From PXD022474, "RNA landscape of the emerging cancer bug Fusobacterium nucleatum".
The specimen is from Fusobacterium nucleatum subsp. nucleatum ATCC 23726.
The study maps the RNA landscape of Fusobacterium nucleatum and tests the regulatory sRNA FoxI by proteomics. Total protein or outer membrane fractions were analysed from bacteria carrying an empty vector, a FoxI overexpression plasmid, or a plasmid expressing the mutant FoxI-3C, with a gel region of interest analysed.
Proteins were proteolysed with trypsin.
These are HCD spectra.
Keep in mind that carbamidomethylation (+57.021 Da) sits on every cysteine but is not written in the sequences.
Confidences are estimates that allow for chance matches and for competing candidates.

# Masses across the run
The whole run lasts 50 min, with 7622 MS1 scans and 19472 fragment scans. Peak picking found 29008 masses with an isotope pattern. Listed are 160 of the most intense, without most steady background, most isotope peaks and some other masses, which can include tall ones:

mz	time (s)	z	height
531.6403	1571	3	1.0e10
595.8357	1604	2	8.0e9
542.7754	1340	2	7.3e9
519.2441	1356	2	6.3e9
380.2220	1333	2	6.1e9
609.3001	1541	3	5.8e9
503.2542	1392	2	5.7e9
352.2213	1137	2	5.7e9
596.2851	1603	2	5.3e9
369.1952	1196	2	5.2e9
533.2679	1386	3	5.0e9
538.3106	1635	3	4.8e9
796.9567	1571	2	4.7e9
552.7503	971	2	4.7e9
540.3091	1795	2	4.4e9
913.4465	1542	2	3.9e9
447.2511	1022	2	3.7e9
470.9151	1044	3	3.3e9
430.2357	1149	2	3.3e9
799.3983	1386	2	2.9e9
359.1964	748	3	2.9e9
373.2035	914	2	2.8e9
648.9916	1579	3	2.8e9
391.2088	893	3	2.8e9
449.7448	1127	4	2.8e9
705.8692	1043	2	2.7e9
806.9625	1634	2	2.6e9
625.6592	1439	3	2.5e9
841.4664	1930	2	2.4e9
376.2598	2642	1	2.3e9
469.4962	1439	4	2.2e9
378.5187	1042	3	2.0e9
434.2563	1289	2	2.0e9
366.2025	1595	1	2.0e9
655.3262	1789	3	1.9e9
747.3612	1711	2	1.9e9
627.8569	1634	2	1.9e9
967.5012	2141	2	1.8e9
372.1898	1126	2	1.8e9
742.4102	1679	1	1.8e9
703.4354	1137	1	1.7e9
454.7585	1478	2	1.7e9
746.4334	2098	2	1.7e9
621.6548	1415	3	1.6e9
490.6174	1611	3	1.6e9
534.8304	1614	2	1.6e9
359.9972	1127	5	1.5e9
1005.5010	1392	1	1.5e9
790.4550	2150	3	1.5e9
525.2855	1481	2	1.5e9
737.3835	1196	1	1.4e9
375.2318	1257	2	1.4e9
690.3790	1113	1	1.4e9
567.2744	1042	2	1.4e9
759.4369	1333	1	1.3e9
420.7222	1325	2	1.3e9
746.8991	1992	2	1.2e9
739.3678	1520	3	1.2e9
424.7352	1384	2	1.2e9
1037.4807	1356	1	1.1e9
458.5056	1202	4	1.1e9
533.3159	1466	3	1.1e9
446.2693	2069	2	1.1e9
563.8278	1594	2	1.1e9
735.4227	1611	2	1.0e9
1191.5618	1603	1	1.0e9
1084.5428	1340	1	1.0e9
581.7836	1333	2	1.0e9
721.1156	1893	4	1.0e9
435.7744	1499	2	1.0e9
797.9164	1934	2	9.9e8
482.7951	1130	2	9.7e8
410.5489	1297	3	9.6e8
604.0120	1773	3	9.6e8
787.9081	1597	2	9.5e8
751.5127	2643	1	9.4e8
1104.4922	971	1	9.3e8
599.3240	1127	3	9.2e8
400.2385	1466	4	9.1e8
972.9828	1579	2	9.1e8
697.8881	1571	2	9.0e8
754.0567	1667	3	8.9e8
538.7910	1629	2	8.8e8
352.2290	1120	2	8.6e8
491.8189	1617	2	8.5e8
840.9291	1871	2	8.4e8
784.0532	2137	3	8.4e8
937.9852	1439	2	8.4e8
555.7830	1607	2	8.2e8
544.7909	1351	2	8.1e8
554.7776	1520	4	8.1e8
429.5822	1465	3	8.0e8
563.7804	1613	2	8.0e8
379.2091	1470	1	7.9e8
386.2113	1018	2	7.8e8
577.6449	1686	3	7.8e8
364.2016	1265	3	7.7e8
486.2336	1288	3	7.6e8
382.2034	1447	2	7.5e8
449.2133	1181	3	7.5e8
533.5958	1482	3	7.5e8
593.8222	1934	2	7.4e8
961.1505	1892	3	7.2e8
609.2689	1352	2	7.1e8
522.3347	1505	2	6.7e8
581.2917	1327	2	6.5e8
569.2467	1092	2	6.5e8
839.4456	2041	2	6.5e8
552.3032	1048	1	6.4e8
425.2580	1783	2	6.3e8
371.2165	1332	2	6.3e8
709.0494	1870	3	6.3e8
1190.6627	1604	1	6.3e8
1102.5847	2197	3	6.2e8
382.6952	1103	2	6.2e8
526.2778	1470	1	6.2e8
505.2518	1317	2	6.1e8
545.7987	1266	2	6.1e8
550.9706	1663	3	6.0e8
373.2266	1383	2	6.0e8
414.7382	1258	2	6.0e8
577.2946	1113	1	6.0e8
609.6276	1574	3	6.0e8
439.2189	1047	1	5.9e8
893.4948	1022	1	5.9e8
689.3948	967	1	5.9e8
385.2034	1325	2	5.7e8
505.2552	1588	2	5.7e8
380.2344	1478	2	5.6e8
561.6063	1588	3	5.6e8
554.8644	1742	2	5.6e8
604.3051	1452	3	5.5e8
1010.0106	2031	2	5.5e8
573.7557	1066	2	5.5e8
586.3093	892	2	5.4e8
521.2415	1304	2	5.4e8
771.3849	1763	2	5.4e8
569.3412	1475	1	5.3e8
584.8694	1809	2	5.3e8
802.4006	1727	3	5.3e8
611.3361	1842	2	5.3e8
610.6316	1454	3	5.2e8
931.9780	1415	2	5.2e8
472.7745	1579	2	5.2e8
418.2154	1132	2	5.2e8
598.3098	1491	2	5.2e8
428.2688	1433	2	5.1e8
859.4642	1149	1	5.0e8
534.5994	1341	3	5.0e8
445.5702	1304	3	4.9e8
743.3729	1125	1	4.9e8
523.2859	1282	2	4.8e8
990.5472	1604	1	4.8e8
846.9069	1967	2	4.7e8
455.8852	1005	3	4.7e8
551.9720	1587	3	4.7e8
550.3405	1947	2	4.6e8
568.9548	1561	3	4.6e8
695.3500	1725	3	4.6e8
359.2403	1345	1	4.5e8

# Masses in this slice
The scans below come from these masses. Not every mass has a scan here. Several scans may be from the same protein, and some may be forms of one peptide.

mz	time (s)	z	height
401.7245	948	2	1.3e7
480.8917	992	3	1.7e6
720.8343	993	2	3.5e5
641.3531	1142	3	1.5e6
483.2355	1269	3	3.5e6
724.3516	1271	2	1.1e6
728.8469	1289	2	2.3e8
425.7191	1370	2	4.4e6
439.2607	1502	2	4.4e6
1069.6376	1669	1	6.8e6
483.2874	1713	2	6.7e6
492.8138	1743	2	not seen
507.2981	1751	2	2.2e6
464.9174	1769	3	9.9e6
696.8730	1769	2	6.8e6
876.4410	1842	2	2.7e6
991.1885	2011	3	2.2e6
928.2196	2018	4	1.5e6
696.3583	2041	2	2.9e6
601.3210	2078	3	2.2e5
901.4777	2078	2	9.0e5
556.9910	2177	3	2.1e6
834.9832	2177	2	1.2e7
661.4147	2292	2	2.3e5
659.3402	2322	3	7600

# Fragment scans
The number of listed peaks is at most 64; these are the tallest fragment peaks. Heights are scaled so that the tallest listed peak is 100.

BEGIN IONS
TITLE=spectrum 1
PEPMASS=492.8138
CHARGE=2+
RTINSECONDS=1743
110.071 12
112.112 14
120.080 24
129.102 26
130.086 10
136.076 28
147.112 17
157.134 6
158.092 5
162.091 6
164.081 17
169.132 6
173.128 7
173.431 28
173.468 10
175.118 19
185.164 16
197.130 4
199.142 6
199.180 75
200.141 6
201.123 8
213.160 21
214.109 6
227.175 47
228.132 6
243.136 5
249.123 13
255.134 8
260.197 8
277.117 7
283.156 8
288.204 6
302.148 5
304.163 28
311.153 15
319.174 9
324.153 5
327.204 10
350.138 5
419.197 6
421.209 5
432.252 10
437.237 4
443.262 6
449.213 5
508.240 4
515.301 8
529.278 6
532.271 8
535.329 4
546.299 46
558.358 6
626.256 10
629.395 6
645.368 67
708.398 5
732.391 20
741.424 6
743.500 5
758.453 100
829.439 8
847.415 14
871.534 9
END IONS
Ions assigned:
  175.12 y1
  319.17 y3
  432.25 y4
  546.30 y5
  645.37 y6
  758.45 y7
  871.53 y8
  227.18 b2
  158.09 y1-NH3
  302.15 y3-NH3
  529.28 y5-NH3
  741.42 y7-NH3
  199.18 a2
  173.13 internal IS-CO
  185.16 internal IV-CO
  200.14 internal NI-CO
  201.12 internal IS
  213.16 internal IV
  228.13 internal NI
  327.20 internal IVN
Leading candidate: IIIVNISGR (99%)

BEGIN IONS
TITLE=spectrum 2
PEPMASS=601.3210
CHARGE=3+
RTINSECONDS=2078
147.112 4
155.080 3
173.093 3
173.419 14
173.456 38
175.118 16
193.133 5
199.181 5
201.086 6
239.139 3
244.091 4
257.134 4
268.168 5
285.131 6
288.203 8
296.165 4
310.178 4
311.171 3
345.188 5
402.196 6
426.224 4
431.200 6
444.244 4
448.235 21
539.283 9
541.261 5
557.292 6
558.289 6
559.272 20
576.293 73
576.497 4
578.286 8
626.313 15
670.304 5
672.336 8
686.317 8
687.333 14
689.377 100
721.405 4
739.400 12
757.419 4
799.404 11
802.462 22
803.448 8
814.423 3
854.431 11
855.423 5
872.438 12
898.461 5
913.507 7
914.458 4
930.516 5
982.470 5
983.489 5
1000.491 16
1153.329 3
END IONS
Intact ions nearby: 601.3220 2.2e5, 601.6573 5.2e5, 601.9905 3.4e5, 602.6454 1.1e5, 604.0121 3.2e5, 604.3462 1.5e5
Ions assigned:
  175.12 y1
  288.20 y2
  448.24 y3
  576.29 y4
  689.38 y5
  345.19 y5²⁺
  802.46 y6
  930.52 y7
  201.09 b2
  557.29 b5
  757.42 b7
  872.44 b8
  1000.49 b9
  814.42 b14²⁺
  431.20 y3-NH3
  559.27 y4-NH3
  913.51 y7-NH3
  672.34 y11-NH3²⁺
  296.17 b3-H2O
  539.28 b5-H2O
  626.31 b6-H2O
  739.40 b7-H2O
  854.43 b8-H2O
  855.42 b8-NH3
  982.47 b9-H2O
  173.09 a2
  244.09 internal DQ
  444.24 internal IKDS
Leading candidate: EAIKDSLDQILQCIR (99%)

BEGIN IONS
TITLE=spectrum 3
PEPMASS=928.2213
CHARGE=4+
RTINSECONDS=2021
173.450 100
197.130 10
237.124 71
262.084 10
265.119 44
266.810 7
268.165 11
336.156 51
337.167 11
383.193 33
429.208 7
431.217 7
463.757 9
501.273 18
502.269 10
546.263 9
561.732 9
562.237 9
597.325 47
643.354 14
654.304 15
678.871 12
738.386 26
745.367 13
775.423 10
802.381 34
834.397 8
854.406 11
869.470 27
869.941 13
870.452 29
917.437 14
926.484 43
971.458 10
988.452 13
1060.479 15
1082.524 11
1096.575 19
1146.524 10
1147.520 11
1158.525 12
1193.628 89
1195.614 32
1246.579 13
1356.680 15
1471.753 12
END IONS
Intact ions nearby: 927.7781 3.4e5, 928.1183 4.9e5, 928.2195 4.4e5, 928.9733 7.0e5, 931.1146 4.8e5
Ions assigned:
  869.47 y7
  926.48 y8
  1096.58 y10
  1193.63 y11
  597.33 y11²⁺
  1356.68 y12
  1471.75 y13
  869.94 y16²⁺
  265.12 b2
  336.16 b3
  654.30 b12-H2O²⁺
  834.40 b15-NH3²⁺
  237.12 a2
  197.13 internal PV
  268.17 internal PGL
  383.19 internal PGLD
Leading candidate: TYALFNEDGSVKPVYSISPGLDYPGIGPEHAFLR (90%)

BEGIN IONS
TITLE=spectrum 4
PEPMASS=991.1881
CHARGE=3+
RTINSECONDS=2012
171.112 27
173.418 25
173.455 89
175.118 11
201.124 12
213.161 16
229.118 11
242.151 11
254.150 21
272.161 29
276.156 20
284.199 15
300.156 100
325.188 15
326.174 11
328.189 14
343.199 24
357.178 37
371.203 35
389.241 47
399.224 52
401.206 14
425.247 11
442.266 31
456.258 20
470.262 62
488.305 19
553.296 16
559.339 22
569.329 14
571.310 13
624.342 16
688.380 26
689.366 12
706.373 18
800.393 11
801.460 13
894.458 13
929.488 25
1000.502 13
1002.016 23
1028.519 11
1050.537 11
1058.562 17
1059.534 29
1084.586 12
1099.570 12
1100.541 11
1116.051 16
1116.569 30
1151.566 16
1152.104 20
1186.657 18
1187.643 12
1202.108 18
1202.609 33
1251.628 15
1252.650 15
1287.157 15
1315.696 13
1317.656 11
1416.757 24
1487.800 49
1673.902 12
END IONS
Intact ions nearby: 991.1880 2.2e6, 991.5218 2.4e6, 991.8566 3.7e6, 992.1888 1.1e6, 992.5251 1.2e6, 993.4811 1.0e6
Ions assigned:
  276.16 y2
  389.24 y3
  488.31 y4
  559.34 y5
  688.38 y6
  801.46 y7
  1058.56 y9
  1186.66 y10
  1315.70 y11
  1416.76 y12
  1487.80 y13
  1673.90 y15
  894.46 y16²⁺
  1002.02 y18²⁺
  1059.53 y19²⁺
  1202.11 y22²⁺
  1251.63 y23²⁺
  1287.16 y24²⁺
  300.16 b3
  399.22 b4
  470.26 b5
  569.33 b6
  456.26 y8-H2O²⁺
  1050.54 y19-H2O²⁺
  272.16 a3
  442.27 a5
  171.11 internal VA
  201.12 internal VT
  213.16 internal IV
  229.12 internal DI
  242.15 internal QI
  284.20 internal IVA
  343.20 internal AVTA
  1202.61 y22²⁺ isotope
Leading candidate: ADIVAVTAIDSQNSVATEKEQIEAVLEK (99%)

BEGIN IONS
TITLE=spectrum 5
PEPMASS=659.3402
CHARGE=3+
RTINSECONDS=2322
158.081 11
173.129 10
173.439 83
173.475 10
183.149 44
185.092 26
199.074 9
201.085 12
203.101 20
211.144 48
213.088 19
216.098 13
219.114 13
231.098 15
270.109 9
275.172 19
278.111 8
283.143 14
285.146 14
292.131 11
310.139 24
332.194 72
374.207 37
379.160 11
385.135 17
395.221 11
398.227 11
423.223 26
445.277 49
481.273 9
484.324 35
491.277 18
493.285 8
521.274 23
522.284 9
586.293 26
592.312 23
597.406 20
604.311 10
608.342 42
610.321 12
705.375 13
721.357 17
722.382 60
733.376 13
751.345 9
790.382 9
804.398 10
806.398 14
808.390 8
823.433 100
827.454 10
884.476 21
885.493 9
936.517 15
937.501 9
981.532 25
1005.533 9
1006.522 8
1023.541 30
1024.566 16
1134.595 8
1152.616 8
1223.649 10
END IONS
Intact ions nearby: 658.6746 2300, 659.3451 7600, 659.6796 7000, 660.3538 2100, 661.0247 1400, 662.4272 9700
Ions assigned:
  275.17 y3
  332.19 y4
  445.28 y5
  608.34 y6
  722.38 y7
  823.43 y8
  936.52 y9
  1023.54 y10
  231.10 b2
  1005.53 y10-H2O
  1006.52 y10-NH3
  213.09 b2-H2O
  310.14 b3-H2O
  423.22 b4-H2O
  586.29 b5-H2O
  804.40 b7-H2O
  203.10 a2
  183.15 internal PL-CO
  201.09 internal AE
  211.14 internal PL
  216.10 internal TN
  219.11 internal FA
  374.21 internal PLY
  379.16 internal TNY
  521.27 internal PLYF
  592.31 internal PLYFA
  721.36 internal PLYFAE
Leading candidate: ETPLYFAESLTNYLGGAK isolated at M+2 (90%)

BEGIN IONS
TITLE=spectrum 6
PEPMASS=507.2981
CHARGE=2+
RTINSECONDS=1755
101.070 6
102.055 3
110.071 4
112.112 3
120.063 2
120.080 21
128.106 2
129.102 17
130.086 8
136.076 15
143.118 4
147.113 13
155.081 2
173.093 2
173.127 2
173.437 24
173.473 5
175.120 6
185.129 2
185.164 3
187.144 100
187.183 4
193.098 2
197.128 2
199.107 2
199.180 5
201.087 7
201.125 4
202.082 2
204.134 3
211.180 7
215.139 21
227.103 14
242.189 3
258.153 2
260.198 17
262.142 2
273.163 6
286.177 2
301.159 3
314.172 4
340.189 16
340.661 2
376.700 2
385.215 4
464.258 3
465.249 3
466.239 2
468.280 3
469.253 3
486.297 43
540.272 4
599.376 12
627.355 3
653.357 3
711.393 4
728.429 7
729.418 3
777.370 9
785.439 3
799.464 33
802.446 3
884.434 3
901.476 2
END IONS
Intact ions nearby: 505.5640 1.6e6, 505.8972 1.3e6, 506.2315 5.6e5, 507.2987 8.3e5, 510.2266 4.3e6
Ions assigned:
  147.11 y1
  260.20 y2
  486.30 y4
  599.38 y5
  728.43 y6
  799.46 y7
  215.14 b2
  286.18 b3
  129.10 y1-H2O
  130.09 y1-NH3
  242.19 y2-H2O
  468.28 y4-H2O
  711.39 y6-NH3
  197.13 b2-H2O
  187.14 a2
  173.09 internal AE-CO
  185.13 internal LA
  199.11 internal PE-CO
  201.09 internal AE
  227.10 internal PE
  314.17 internal LAE
  340.19 internal ELP
  102.06 E immonium
Leading candidate: TLAELPELK (99%)

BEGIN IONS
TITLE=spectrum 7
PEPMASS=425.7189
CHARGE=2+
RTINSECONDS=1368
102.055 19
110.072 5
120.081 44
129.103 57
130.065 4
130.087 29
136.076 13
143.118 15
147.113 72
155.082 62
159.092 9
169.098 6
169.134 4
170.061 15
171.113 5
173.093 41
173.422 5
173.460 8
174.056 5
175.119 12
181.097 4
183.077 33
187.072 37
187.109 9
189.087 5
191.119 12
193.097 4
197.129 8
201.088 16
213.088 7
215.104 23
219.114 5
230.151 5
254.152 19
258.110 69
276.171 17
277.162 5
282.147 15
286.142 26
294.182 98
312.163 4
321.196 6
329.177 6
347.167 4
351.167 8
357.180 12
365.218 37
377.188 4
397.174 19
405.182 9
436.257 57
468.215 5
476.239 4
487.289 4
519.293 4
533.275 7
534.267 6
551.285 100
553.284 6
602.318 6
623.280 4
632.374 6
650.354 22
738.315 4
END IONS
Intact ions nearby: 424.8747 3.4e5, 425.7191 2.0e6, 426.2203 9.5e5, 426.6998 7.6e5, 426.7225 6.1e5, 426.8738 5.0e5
Ions assigned:
  147.11 y1
  294.18 y2
  365.22 y3
  436.26 y4
  551.29 y5
  650.35 y6
  201.09 b2
  129.10 y1-H2O
  130.09 y1-NH3
  276.17 y2-H2O
  533.28 y5-H2O
  183.08 b2-H2O
  282.15 b3-H2O
  397.17 b4-H2O
  468.22 b5-H2O
  102.06 a1
  173.09 a2
  143.12 internal AV-CO
  171.11 internal AV
  187.07 internal DA
  187.11 internal VD-CO
  191.12 internal AF-CO
  215.10 internal VD
  219.11 internal AF
  258.11 internal DAA
  286.14 internal AVD
  357.18 internal AVDA
  120.08 F immonium
Leading candidate: EAVDAAFK (99%)

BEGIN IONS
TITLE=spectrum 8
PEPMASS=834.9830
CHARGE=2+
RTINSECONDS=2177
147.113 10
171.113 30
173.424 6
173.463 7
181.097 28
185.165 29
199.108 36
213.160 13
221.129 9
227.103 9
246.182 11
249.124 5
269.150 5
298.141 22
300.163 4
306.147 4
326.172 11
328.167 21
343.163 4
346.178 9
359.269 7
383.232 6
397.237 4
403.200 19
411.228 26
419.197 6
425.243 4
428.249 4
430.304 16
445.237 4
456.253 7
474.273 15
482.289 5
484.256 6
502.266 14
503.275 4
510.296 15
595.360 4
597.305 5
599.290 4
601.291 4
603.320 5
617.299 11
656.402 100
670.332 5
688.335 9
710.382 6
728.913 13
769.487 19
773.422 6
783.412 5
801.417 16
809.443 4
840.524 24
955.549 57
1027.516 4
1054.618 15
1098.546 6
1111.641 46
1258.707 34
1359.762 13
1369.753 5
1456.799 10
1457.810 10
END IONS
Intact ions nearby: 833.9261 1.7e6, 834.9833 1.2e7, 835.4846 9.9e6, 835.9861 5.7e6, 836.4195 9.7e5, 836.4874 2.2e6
Ions assigned:
  147.11 y1
  246.18 y2
  359.27 y3
  430.30 y4
  656.40 y6
  769.49 y7
  840.52 y8
  955.55 y9
  1054.62 y10
  1111.64 y11
  1258.71 y12
  1359.76 y13
  1456.80 y14
  728.91 y14²⁺
  213.16 b2
  185.17 a2
  171.11 internal PT-CO
  181.10 internal PT-H2O
  199.11 internal PT
  221.13 internal TF-CO
  227.10 internal PE
  249.12 internal TF
  298.14 internal PEA
  306.15 internal TFG
  328.17 internal PTF-H2O
  343.16 internal GVDA
  346.18 internal PTF
  403.20 internal PTFG
  411.23 internal ALPE
  419.20 internal FGVD
  502.27 internal PTFGV
  510.30 internal PEALV
  617.30 internal PTFGVD
  1457.81 y14 isotope
Leading candidate: VLPTFGVDALPEALVK (99%)

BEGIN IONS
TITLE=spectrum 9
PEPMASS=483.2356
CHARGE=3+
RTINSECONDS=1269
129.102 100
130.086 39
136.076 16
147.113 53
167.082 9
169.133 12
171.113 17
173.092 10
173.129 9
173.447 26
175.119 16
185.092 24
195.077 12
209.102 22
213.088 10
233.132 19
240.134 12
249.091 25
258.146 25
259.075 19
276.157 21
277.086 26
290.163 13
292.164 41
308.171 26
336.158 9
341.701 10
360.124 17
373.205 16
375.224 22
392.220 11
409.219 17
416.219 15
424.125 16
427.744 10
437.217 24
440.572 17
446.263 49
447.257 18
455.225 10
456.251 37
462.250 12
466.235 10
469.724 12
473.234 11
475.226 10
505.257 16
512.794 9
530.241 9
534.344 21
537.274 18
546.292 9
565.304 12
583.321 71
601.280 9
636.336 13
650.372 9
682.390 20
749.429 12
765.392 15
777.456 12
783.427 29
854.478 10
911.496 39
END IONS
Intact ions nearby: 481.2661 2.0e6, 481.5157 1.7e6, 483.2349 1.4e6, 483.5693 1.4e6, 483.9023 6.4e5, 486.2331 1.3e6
Ions assigned:
  147.11 y1
  276.16 y2
  375.22 y3
  446.26 y4
  583.32 y5
  292.16 y5²⁺
  682.39 y6
  341.70 y6²⁺
  783.43 y7
  392.22 y7²⁺
  854.48 y8
  427.74 y8²⁺
  911.50 y9
  456.25 y9²⁺
  512.79 y10²⁺
  277.09 b2
  424.13 b3
  129.10 y1-H2O
  130.09 y1-NH3
  258.15 y2-H2O
  565.30 y5-H2O
  213.09 b2-CH4SO
  259.08 b2-H2O
  360.12 b3-CH4SO
  249.09 a2
  171.11 internal LG
  173.09 internal AT
  209.10 internal HA
  308.17 internal VHA
  409.22 internal ATVH
  437.22 internal HAVE
Leading candidate: M(+15.99)EM(+15.99)LGATVHAVEK (99%)

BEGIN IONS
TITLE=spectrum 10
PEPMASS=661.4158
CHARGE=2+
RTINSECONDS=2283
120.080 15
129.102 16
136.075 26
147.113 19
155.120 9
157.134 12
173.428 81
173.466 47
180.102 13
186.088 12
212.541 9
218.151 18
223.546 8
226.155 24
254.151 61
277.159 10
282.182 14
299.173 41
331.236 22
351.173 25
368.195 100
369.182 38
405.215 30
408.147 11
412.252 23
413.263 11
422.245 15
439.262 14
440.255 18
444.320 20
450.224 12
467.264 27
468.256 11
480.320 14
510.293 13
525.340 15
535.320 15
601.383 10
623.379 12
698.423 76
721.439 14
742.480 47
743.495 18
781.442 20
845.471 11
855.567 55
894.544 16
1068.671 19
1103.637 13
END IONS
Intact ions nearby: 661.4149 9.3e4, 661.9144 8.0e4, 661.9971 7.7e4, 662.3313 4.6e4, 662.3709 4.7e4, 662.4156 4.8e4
Ions assigned:
  147.11 y1
  218.15 y2
  331.24 y3
  444.32 y4
  742.48 y7
  855.57 y8
  1068.67 y10
  254.15 b2
  368.20 b3
  467.26 b4
  129.10 y1-H2O
  351.17 b3-NH3
  226.16 a2
  299.17 internal IGQ
Leading candidate: (+26.02)-LNNVIGQILLAK (80%); another sequence or form (20%)

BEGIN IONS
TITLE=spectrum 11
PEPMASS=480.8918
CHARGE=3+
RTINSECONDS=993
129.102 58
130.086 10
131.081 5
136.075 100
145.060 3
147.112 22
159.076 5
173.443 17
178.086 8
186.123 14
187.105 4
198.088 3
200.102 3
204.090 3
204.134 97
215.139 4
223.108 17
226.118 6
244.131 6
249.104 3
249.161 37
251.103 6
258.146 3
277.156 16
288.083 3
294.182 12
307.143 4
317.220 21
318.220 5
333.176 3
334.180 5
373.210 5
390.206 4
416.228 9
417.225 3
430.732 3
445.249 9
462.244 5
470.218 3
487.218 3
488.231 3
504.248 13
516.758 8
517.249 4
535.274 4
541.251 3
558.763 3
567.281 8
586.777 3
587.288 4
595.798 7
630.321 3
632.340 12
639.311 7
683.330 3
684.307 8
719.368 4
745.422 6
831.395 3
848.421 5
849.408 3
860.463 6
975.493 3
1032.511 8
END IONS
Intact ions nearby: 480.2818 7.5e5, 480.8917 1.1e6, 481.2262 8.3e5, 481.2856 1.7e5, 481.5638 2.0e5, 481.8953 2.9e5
Ions assigned:
  147.11 y1
  390.21 y3
  504.25 y4
  632.34 y5
  745.42 y6
  373.21 y6²⁺
  860.46 y7
  430.73 y7²⁺
  975.49 y8
  488.23 y8²⁺
  1032.51 y9
  516.76 y9²⁺
  567.28 y10²⁺
  595.80 y11²⁺
  639.31 y12²⁺
  251.10 b2
  130.09 y1-NH3
  258.15 y2-H2O
  487.22 y4-NH3
  558.76 y10-NH3²⁺
  586.78 y11-H2O²⁺
  587.29 y11-NH3²⁺
  517.25 b10-H2O²⁺
  223.11 a2
  288.08 internal GDD
  136.08 Y immonium
Leading candidate: YSGTGDDLKNNEK (99%)

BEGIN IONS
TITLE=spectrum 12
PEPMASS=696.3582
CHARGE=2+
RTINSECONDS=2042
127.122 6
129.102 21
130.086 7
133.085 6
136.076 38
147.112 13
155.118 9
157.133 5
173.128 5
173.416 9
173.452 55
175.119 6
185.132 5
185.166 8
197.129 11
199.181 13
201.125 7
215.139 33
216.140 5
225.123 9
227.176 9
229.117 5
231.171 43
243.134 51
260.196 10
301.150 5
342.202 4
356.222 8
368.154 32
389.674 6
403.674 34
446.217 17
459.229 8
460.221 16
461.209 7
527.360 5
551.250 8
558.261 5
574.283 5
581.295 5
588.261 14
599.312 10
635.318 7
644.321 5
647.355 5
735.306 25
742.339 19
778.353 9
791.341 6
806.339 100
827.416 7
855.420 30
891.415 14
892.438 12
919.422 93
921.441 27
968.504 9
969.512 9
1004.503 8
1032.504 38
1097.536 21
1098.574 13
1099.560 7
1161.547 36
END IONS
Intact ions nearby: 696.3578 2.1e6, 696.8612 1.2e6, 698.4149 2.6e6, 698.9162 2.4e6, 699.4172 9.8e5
Ions assigned:
  231.17 y2
  301.15 b3
  459.23 b5
  588.26 b6
  735.31 b7
  368.15 b7²⁺
  806.34 b8
  403.67 b8²⁺
  919.42 b9
  460.22 b9²⁺
  1032.50 b10
  1161.55 b11
  342.20 y3-H2O
  742.34 b8-CH4SO
  855.42 b9-CH4SO
  968.50 b10-CH4SO
  199.18 internal II-CO
  215.14 internal IE-CO
  225.12 internal IE-H2O
  227.18 internal II
  243.13 internal IE
  356.22 internal IIE
  461.21 internal EM(+15.99)AI
  216.14 internal IE-CO isotope
  969.51 b10-CH4SO isotope
Leading candidate: KGDSAEM(+15.99)AIIELV (99%)

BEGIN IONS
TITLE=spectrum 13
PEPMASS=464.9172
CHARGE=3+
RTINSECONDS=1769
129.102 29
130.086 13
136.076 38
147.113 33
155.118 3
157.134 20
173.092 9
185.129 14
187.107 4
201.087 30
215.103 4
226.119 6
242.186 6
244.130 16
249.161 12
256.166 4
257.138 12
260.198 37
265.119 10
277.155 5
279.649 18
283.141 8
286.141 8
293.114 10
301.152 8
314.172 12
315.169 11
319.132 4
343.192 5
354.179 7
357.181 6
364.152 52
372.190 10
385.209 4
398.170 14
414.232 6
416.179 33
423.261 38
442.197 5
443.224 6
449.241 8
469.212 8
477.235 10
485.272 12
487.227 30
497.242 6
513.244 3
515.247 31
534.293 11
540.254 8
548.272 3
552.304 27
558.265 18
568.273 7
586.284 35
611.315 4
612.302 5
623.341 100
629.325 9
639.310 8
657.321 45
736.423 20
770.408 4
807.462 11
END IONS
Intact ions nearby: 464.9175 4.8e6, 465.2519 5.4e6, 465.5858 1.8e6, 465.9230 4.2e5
Ions assigned:
  147.11 y1
  260.20 y2
  423.26 y3
  552.30 y4
  623.34 y5
  736.42 y6
  807.46 y7
  301.15 b3
  416.18 b4
  515.25 b5
  586.28 b6
  657.32 b7
  770.41 b8
  129.10 y1-H2O
  130.09 y1-NH3
  242.19 y2-H2O
  534.29 y4-H2O
  283.14 b3-H2O
  398.17 b4-H2O
  568.27 b6-H2O
  639.31 b7-H2O
  477.24 b10-NH3²⁺
  629.33 a7
  157.13 internal AI-CO
  173.09 internal AE-CO
  185.13 internal AI
  187.11 internal DV-CO
  201.09 internal AE
  215.10 internal DV
  244.13 internal DK
  249.16 internal YL-CO
  256.17 internal AAI
  265.12 internal EY-CO
  277.16 internal YL
  286.14 internal DVA
  293.11 internal EY
  314.17 internal IAE
  364.15 internal AEY
  385.21 internal AIAE
  414.23 internal KDVA
  136.08 Y immonium
Leading candidate: GDKDVAAIAEYLK (99%)

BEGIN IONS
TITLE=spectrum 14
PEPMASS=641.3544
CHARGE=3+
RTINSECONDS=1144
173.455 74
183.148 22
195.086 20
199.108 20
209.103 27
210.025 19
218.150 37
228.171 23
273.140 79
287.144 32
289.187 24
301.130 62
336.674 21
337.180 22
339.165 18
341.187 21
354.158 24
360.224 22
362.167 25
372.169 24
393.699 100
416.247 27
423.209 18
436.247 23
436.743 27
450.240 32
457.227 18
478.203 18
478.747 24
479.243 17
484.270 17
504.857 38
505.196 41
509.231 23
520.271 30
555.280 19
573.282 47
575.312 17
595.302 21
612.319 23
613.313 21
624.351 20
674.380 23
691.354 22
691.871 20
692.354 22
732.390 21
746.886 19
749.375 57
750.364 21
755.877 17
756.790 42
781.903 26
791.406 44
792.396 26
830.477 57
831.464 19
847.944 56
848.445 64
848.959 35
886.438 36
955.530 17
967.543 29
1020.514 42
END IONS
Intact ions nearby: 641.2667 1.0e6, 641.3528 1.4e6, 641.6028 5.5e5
Ions assigned:
  218.15 y2
  289.19 y3
  360.22 y4
  674.38 y8
  830.48 y10
  967.54 y11
  484.27 y11²⁺
  612.32 y14²⁺
  691.35 y16²⁺
  755.88 y17²⁺
  791.41 y18²⁺
  847.94 y19²⁺
  228.17 b2
  955.53 b10
  575.31 b12²⁺
  781.90 b17²⁺
  746.89 y17-H2O²⁺
  848.45 y19²⁺ isotope
Leading candidate: KVIAETGAGQHGVATAAAAAK (99%)

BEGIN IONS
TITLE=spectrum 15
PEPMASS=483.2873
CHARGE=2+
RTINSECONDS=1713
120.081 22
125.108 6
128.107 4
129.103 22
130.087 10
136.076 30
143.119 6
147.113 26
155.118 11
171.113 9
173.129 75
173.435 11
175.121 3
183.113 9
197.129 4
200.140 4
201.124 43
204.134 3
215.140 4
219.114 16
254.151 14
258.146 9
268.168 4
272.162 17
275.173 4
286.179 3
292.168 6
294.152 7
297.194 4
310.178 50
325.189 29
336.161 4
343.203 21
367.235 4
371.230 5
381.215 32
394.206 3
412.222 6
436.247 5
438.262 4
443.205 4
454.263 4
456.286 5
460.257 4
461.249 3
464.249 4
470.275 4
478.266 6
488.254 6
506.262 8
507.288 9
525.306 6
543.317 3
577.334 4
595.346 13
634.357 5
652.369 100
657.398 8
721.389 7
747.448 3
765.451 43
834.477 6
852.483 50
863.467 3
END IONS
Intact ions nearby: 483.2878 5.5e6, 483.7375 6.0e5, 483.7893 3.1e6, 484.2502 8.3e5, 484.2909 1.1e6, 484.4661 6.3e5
Ions assigned:
  147.11 y1
  310.18 y2
  381.22 y3
  595.35 y5
  652.37 y6
  765.45 y7
  852.48 y8
  201.12 b2
  371.23 b4
  129.10 y1-H2O
  130.09 y1-NH3
  292.17 y2-H2O
  464.25 y4-H2O
  577.33 y5-H2O
  634.36 y6-H2O
  747.45 y7-H2O
  834.48 y8-H2O
  183.11 b2-H2O
  173.13 a2
  143.12 internal IG-CO
  171.11 internal IG
  197.13 internal LT-H2O
  215.14 internal LT
  254.15 internal GLT-H2O
  258.15 internal SIG
  268.17 internal LTA-H2O
  272.16 internal GLT
  286.18 internal LTA
  136.08 Y immonium
Leading candidate: LSIGLTAYK (50%); ISIGLTAYK (50%)

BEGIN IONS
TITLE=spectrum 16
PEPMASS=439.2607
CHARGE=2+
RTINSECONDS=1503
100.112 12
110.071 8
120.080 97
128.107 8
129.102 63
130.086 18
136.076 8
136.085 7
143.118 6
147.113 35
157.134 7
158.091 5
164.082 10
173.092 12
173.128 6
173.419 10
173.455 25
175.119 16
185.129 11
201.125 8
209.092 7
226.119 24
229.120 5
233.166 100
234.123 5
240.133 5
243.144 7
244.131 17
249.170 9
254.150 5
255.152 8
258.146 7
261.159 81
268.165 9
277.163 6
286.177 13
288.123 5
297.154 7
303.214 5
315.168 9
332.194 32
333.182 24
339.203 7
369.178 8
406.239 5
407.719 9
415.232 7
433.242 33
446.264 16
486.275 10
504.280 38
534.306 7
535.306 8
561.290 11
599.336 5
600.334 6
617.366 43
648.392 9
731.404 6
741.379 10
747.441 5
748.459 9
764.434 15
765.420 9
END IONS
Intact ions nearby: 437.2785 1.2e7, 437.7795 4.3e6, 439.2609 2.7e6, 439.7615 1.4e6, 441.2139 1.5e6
Ions assigned:
  147.11 y1
  332.19 y3
  433.24 y4
  504.28 y5
  764.43 y7
  261.16 b2
  617.37 b6
  731.40 b7
  129.10 y1-H2O
  130.09 y1-NH3
  243.14 y2-H2O
  244.13 y2-NH3
  315.17 y3-NH3
  415.23 y4-H2O
  486.28 y5-H2O
  600.33 y6-NH3
  233.17 a2
  157.13 internal LA-CO
  173.09 internal AT
  185.13 internal LA
  268.17 internal LAT-H2O
  286.18 internal LAT
  120.08 F immonium
Leading candidate: IFLATANK (99%)

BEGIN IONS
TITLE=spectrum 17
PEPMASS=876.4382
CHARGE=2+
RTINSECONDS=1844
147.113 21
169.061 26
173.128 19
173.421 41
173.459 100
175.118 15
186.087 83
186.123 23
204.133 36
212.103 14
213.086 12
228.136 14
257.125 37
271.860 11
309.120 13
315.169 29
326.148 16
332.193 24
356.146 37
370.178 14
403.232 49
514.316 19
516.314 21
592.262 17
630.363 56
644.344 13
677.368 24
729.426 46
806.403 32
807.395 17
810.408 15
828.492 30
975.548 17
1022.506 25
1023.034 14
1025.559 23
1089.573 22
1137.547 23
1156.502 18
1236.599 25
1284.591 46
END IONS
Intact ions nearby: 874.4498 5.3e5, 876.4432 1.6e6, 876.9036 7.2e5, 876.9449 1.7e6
Ions assigned:
  147.11 y1
  204.13 y2
  332.19 y3
  403.23 y4
  516.31 y5
  630.36 y6
  729.43 y7
  828.49 y8
  1089.57 y10
  186.09 b2
  257.13 b3
  186.12 y2-H2O
  315.17 y3-NH3
  169.06 b2-NH3
  326.15 b4-H2O
  228.14 internal NL
Leading candidate: GQASATFNM(+15.99)VVNLAQGK (99%)

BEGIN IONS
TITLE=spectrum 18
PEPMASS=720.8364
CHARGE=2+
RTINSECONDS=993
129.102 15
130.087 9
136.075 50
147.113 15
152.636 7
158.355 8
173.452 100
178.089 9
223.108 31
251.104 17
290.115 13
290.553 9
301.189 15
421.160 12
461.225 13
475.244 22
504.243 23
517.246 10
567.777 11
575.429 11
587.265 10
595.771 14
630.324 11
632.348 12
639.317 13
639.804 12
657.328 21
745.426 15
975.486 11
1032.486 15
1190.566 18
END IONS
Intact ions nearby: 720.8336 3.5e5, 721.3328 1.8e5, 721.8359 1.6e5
Same neutral mass as scan 11, at another charge and at about the same time. Recurring here: that scan's b2, y1, y4, y5, y6, y8 and y12²⁺.
Ions assigned:
  147.11 y1
  504.24 y4
  632.35 y5
  745.43 y6
  975.49 y8
  1032.49 y9
  1190.57 y11
  639.32 y12²⁺
  251.10 b2
  129.10 y1-H2O
  130.09 y1-NH3
  587.27 y11-NH3²⁺
  290.12 b3-H2O
  223.11 a2
  136.08 Y immonium
Leading candidate: YSGTGDDLKNNEK (99%)

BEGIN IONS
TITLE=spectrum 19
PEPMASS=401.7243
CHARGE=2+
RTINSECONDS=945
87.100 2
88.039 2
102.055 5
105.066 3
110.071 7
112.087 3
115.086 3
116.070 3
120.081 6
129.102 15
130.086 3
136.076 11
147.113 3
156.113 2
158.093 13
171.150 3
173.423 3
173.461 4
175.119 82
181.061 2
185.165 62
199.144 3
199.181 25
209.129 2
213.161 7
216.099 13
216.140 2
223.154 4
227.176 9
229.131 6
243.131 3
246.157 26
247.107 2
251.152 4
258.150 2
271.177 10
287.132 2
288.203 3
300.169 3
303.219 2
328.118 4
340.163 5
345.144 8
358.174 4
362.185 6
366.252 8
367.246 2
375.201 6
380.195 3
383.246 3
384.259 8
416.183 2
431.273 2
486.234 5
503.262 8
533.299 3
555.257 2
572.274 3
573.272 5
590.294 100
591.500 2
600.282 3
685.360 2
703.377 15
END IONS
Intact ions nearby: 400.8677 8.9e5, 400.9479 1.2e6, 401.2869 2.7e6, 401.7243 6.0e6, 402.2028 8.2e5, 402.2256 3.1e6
Ions assigned:
  175.12 y1
  246.16 y2
  375.20 y3
  503.26 y4
  590.29 y5
  703.38 y6
  213.16 b2
  158.09 y1-NH3
  229.13 y2-NH3
  358.17 y3-NH3
  486.23 y4-NH3
  243.13 y4-H2O²⁺
  685.36 y6-H2O
  185.17 a2
  216.10 internal SQ
  345.14 internal SQE
  416.18 internal SQEA
  102.06 E immonium
  112.09 R-NH3 immonium
Leading candidate: VISQEAR (98%)

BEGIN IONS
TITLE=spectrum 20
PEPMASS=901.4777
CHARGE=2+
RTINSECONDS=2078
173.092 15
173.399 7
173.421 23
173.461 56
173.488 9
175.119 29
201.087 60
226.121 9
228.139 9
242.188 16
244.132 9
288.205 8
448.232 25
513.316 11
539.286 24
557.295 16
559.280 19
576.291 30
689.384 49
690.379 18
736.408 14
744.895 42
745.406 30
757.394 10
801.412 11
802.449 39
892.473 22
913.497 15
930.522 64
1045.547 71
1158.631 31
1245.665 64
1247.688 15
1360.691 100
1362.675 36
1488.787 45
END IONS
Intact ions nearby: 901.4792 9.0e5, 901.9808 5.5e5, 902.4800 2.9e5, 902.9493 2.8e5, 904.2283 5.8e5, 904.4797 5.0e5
Same neutral mass as scan 2, in a different charge state and at about the same time. Shared peaks include that scan's b2, b5, y1, y2, y3, y4, y5 and y7.
Ions assigned:
  175.12 y1
  288.21 y2
  448.23 y3
  576.29 y4
  689.38 y5
  930.52 y7
  1045.55 y8
  1158.63 y9
  1245.67 y10
  1360.69 y11
  1488.79 y12
  744.90 y12²⁺
  201.09 b2
  557.30 b5
  913.50 y7-NH3
  539.29 b5-H2O
  173.09 a2
  892.47 precursor-H2O²⁺
  242.19 internal IK
  244.13 internal KD
Leading candidate: EAIKDSLDQILQCIR (99%)

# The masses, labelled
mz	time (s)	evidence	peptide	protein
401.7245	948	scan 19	VISQEAR	trpB
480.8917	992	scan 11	YSGTGDDLKNNEK	rph
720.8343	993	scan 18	YSGTGDDLKNNEK	rph
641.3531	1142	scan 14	KVIAETGAGQHGVATAAAAAK	trpB
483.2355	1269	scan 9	M(+15.99)EM(+15.99)LGATVHAVEK	trpB
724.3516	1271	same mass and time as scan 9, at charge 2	M(+15.99)EM(+15.99)LGATVHAVEK	trpB
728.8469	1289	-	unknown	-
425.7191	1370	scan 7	EAVDAAFK	trpB
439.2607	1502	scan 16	IFLATANK	rph
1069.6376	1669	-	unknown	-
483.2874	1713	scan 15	LSIGLTAYK (I or L uncertain)	mglB
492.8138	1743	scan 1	IIIVNISGR	trpB
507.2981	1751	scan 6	TLAELPELK	rph
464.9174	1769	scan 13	GDKDVAAIAEYLK	trpB
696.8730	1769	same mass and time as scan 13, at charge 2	GDKDVAAIAEYLK	trpB
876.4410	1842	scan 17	GQASATFNM(+15.99)VVNLAQGK	mglB
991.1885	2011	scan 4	ADIVAVTAIDSQNSVATEKEQIEAVLEK	mglB
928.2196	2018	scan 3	TYALFNEDGSVKPVYSISPGLDYPGIGPEHAFLR	trpB
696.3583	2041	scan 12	KGDSAEM(+15.99)AIIELV	rplQ
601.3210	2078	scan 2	EAIKDSLDQILQCIR	ppx2
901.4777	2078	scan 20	EAIKDSLDQILQCIR	ppx2
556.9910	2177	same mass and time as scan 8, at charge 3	VLPTFGVDALPEALVK	mglB
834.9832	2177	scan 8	VLPTFGVDALPEALVK	mglB
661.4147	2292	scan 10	(+26.02)-LNNVIGQILLAK (uncertain)	trpB, if the peptide is right
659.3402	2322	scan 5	ETPLYFAESLTNYLGGAK isolated at M+2	trpB

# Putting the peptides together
- Scans 1, 3, 5, 7, 9, 13, 14 and 19: 8 peptides of Tryptophan synthase beta chain (trpB, D5R9Y6). These scans cover residues 80-97, 130-150, 174-186, 193-200, 232-238, 309-342 and 395-416 of its 419 residues. Scan 10 may belong here too.
- Scans 4, 8, 15 and 17: 4 peptides of D-galactose/methyl-galactoside binding periplasmic protein MglB (mglB, D5RD12). These scans cover residues 37-45, 66-93, 263-278 and 294-310 of its 341 residues.
- Scans 6, 11, 16 and 18: 3 peptides of Multifunctional fusion protein (rph, A0A2N6TI42). These scans cover residues 244-251, 330-342 and 405-413 of its 434 residues.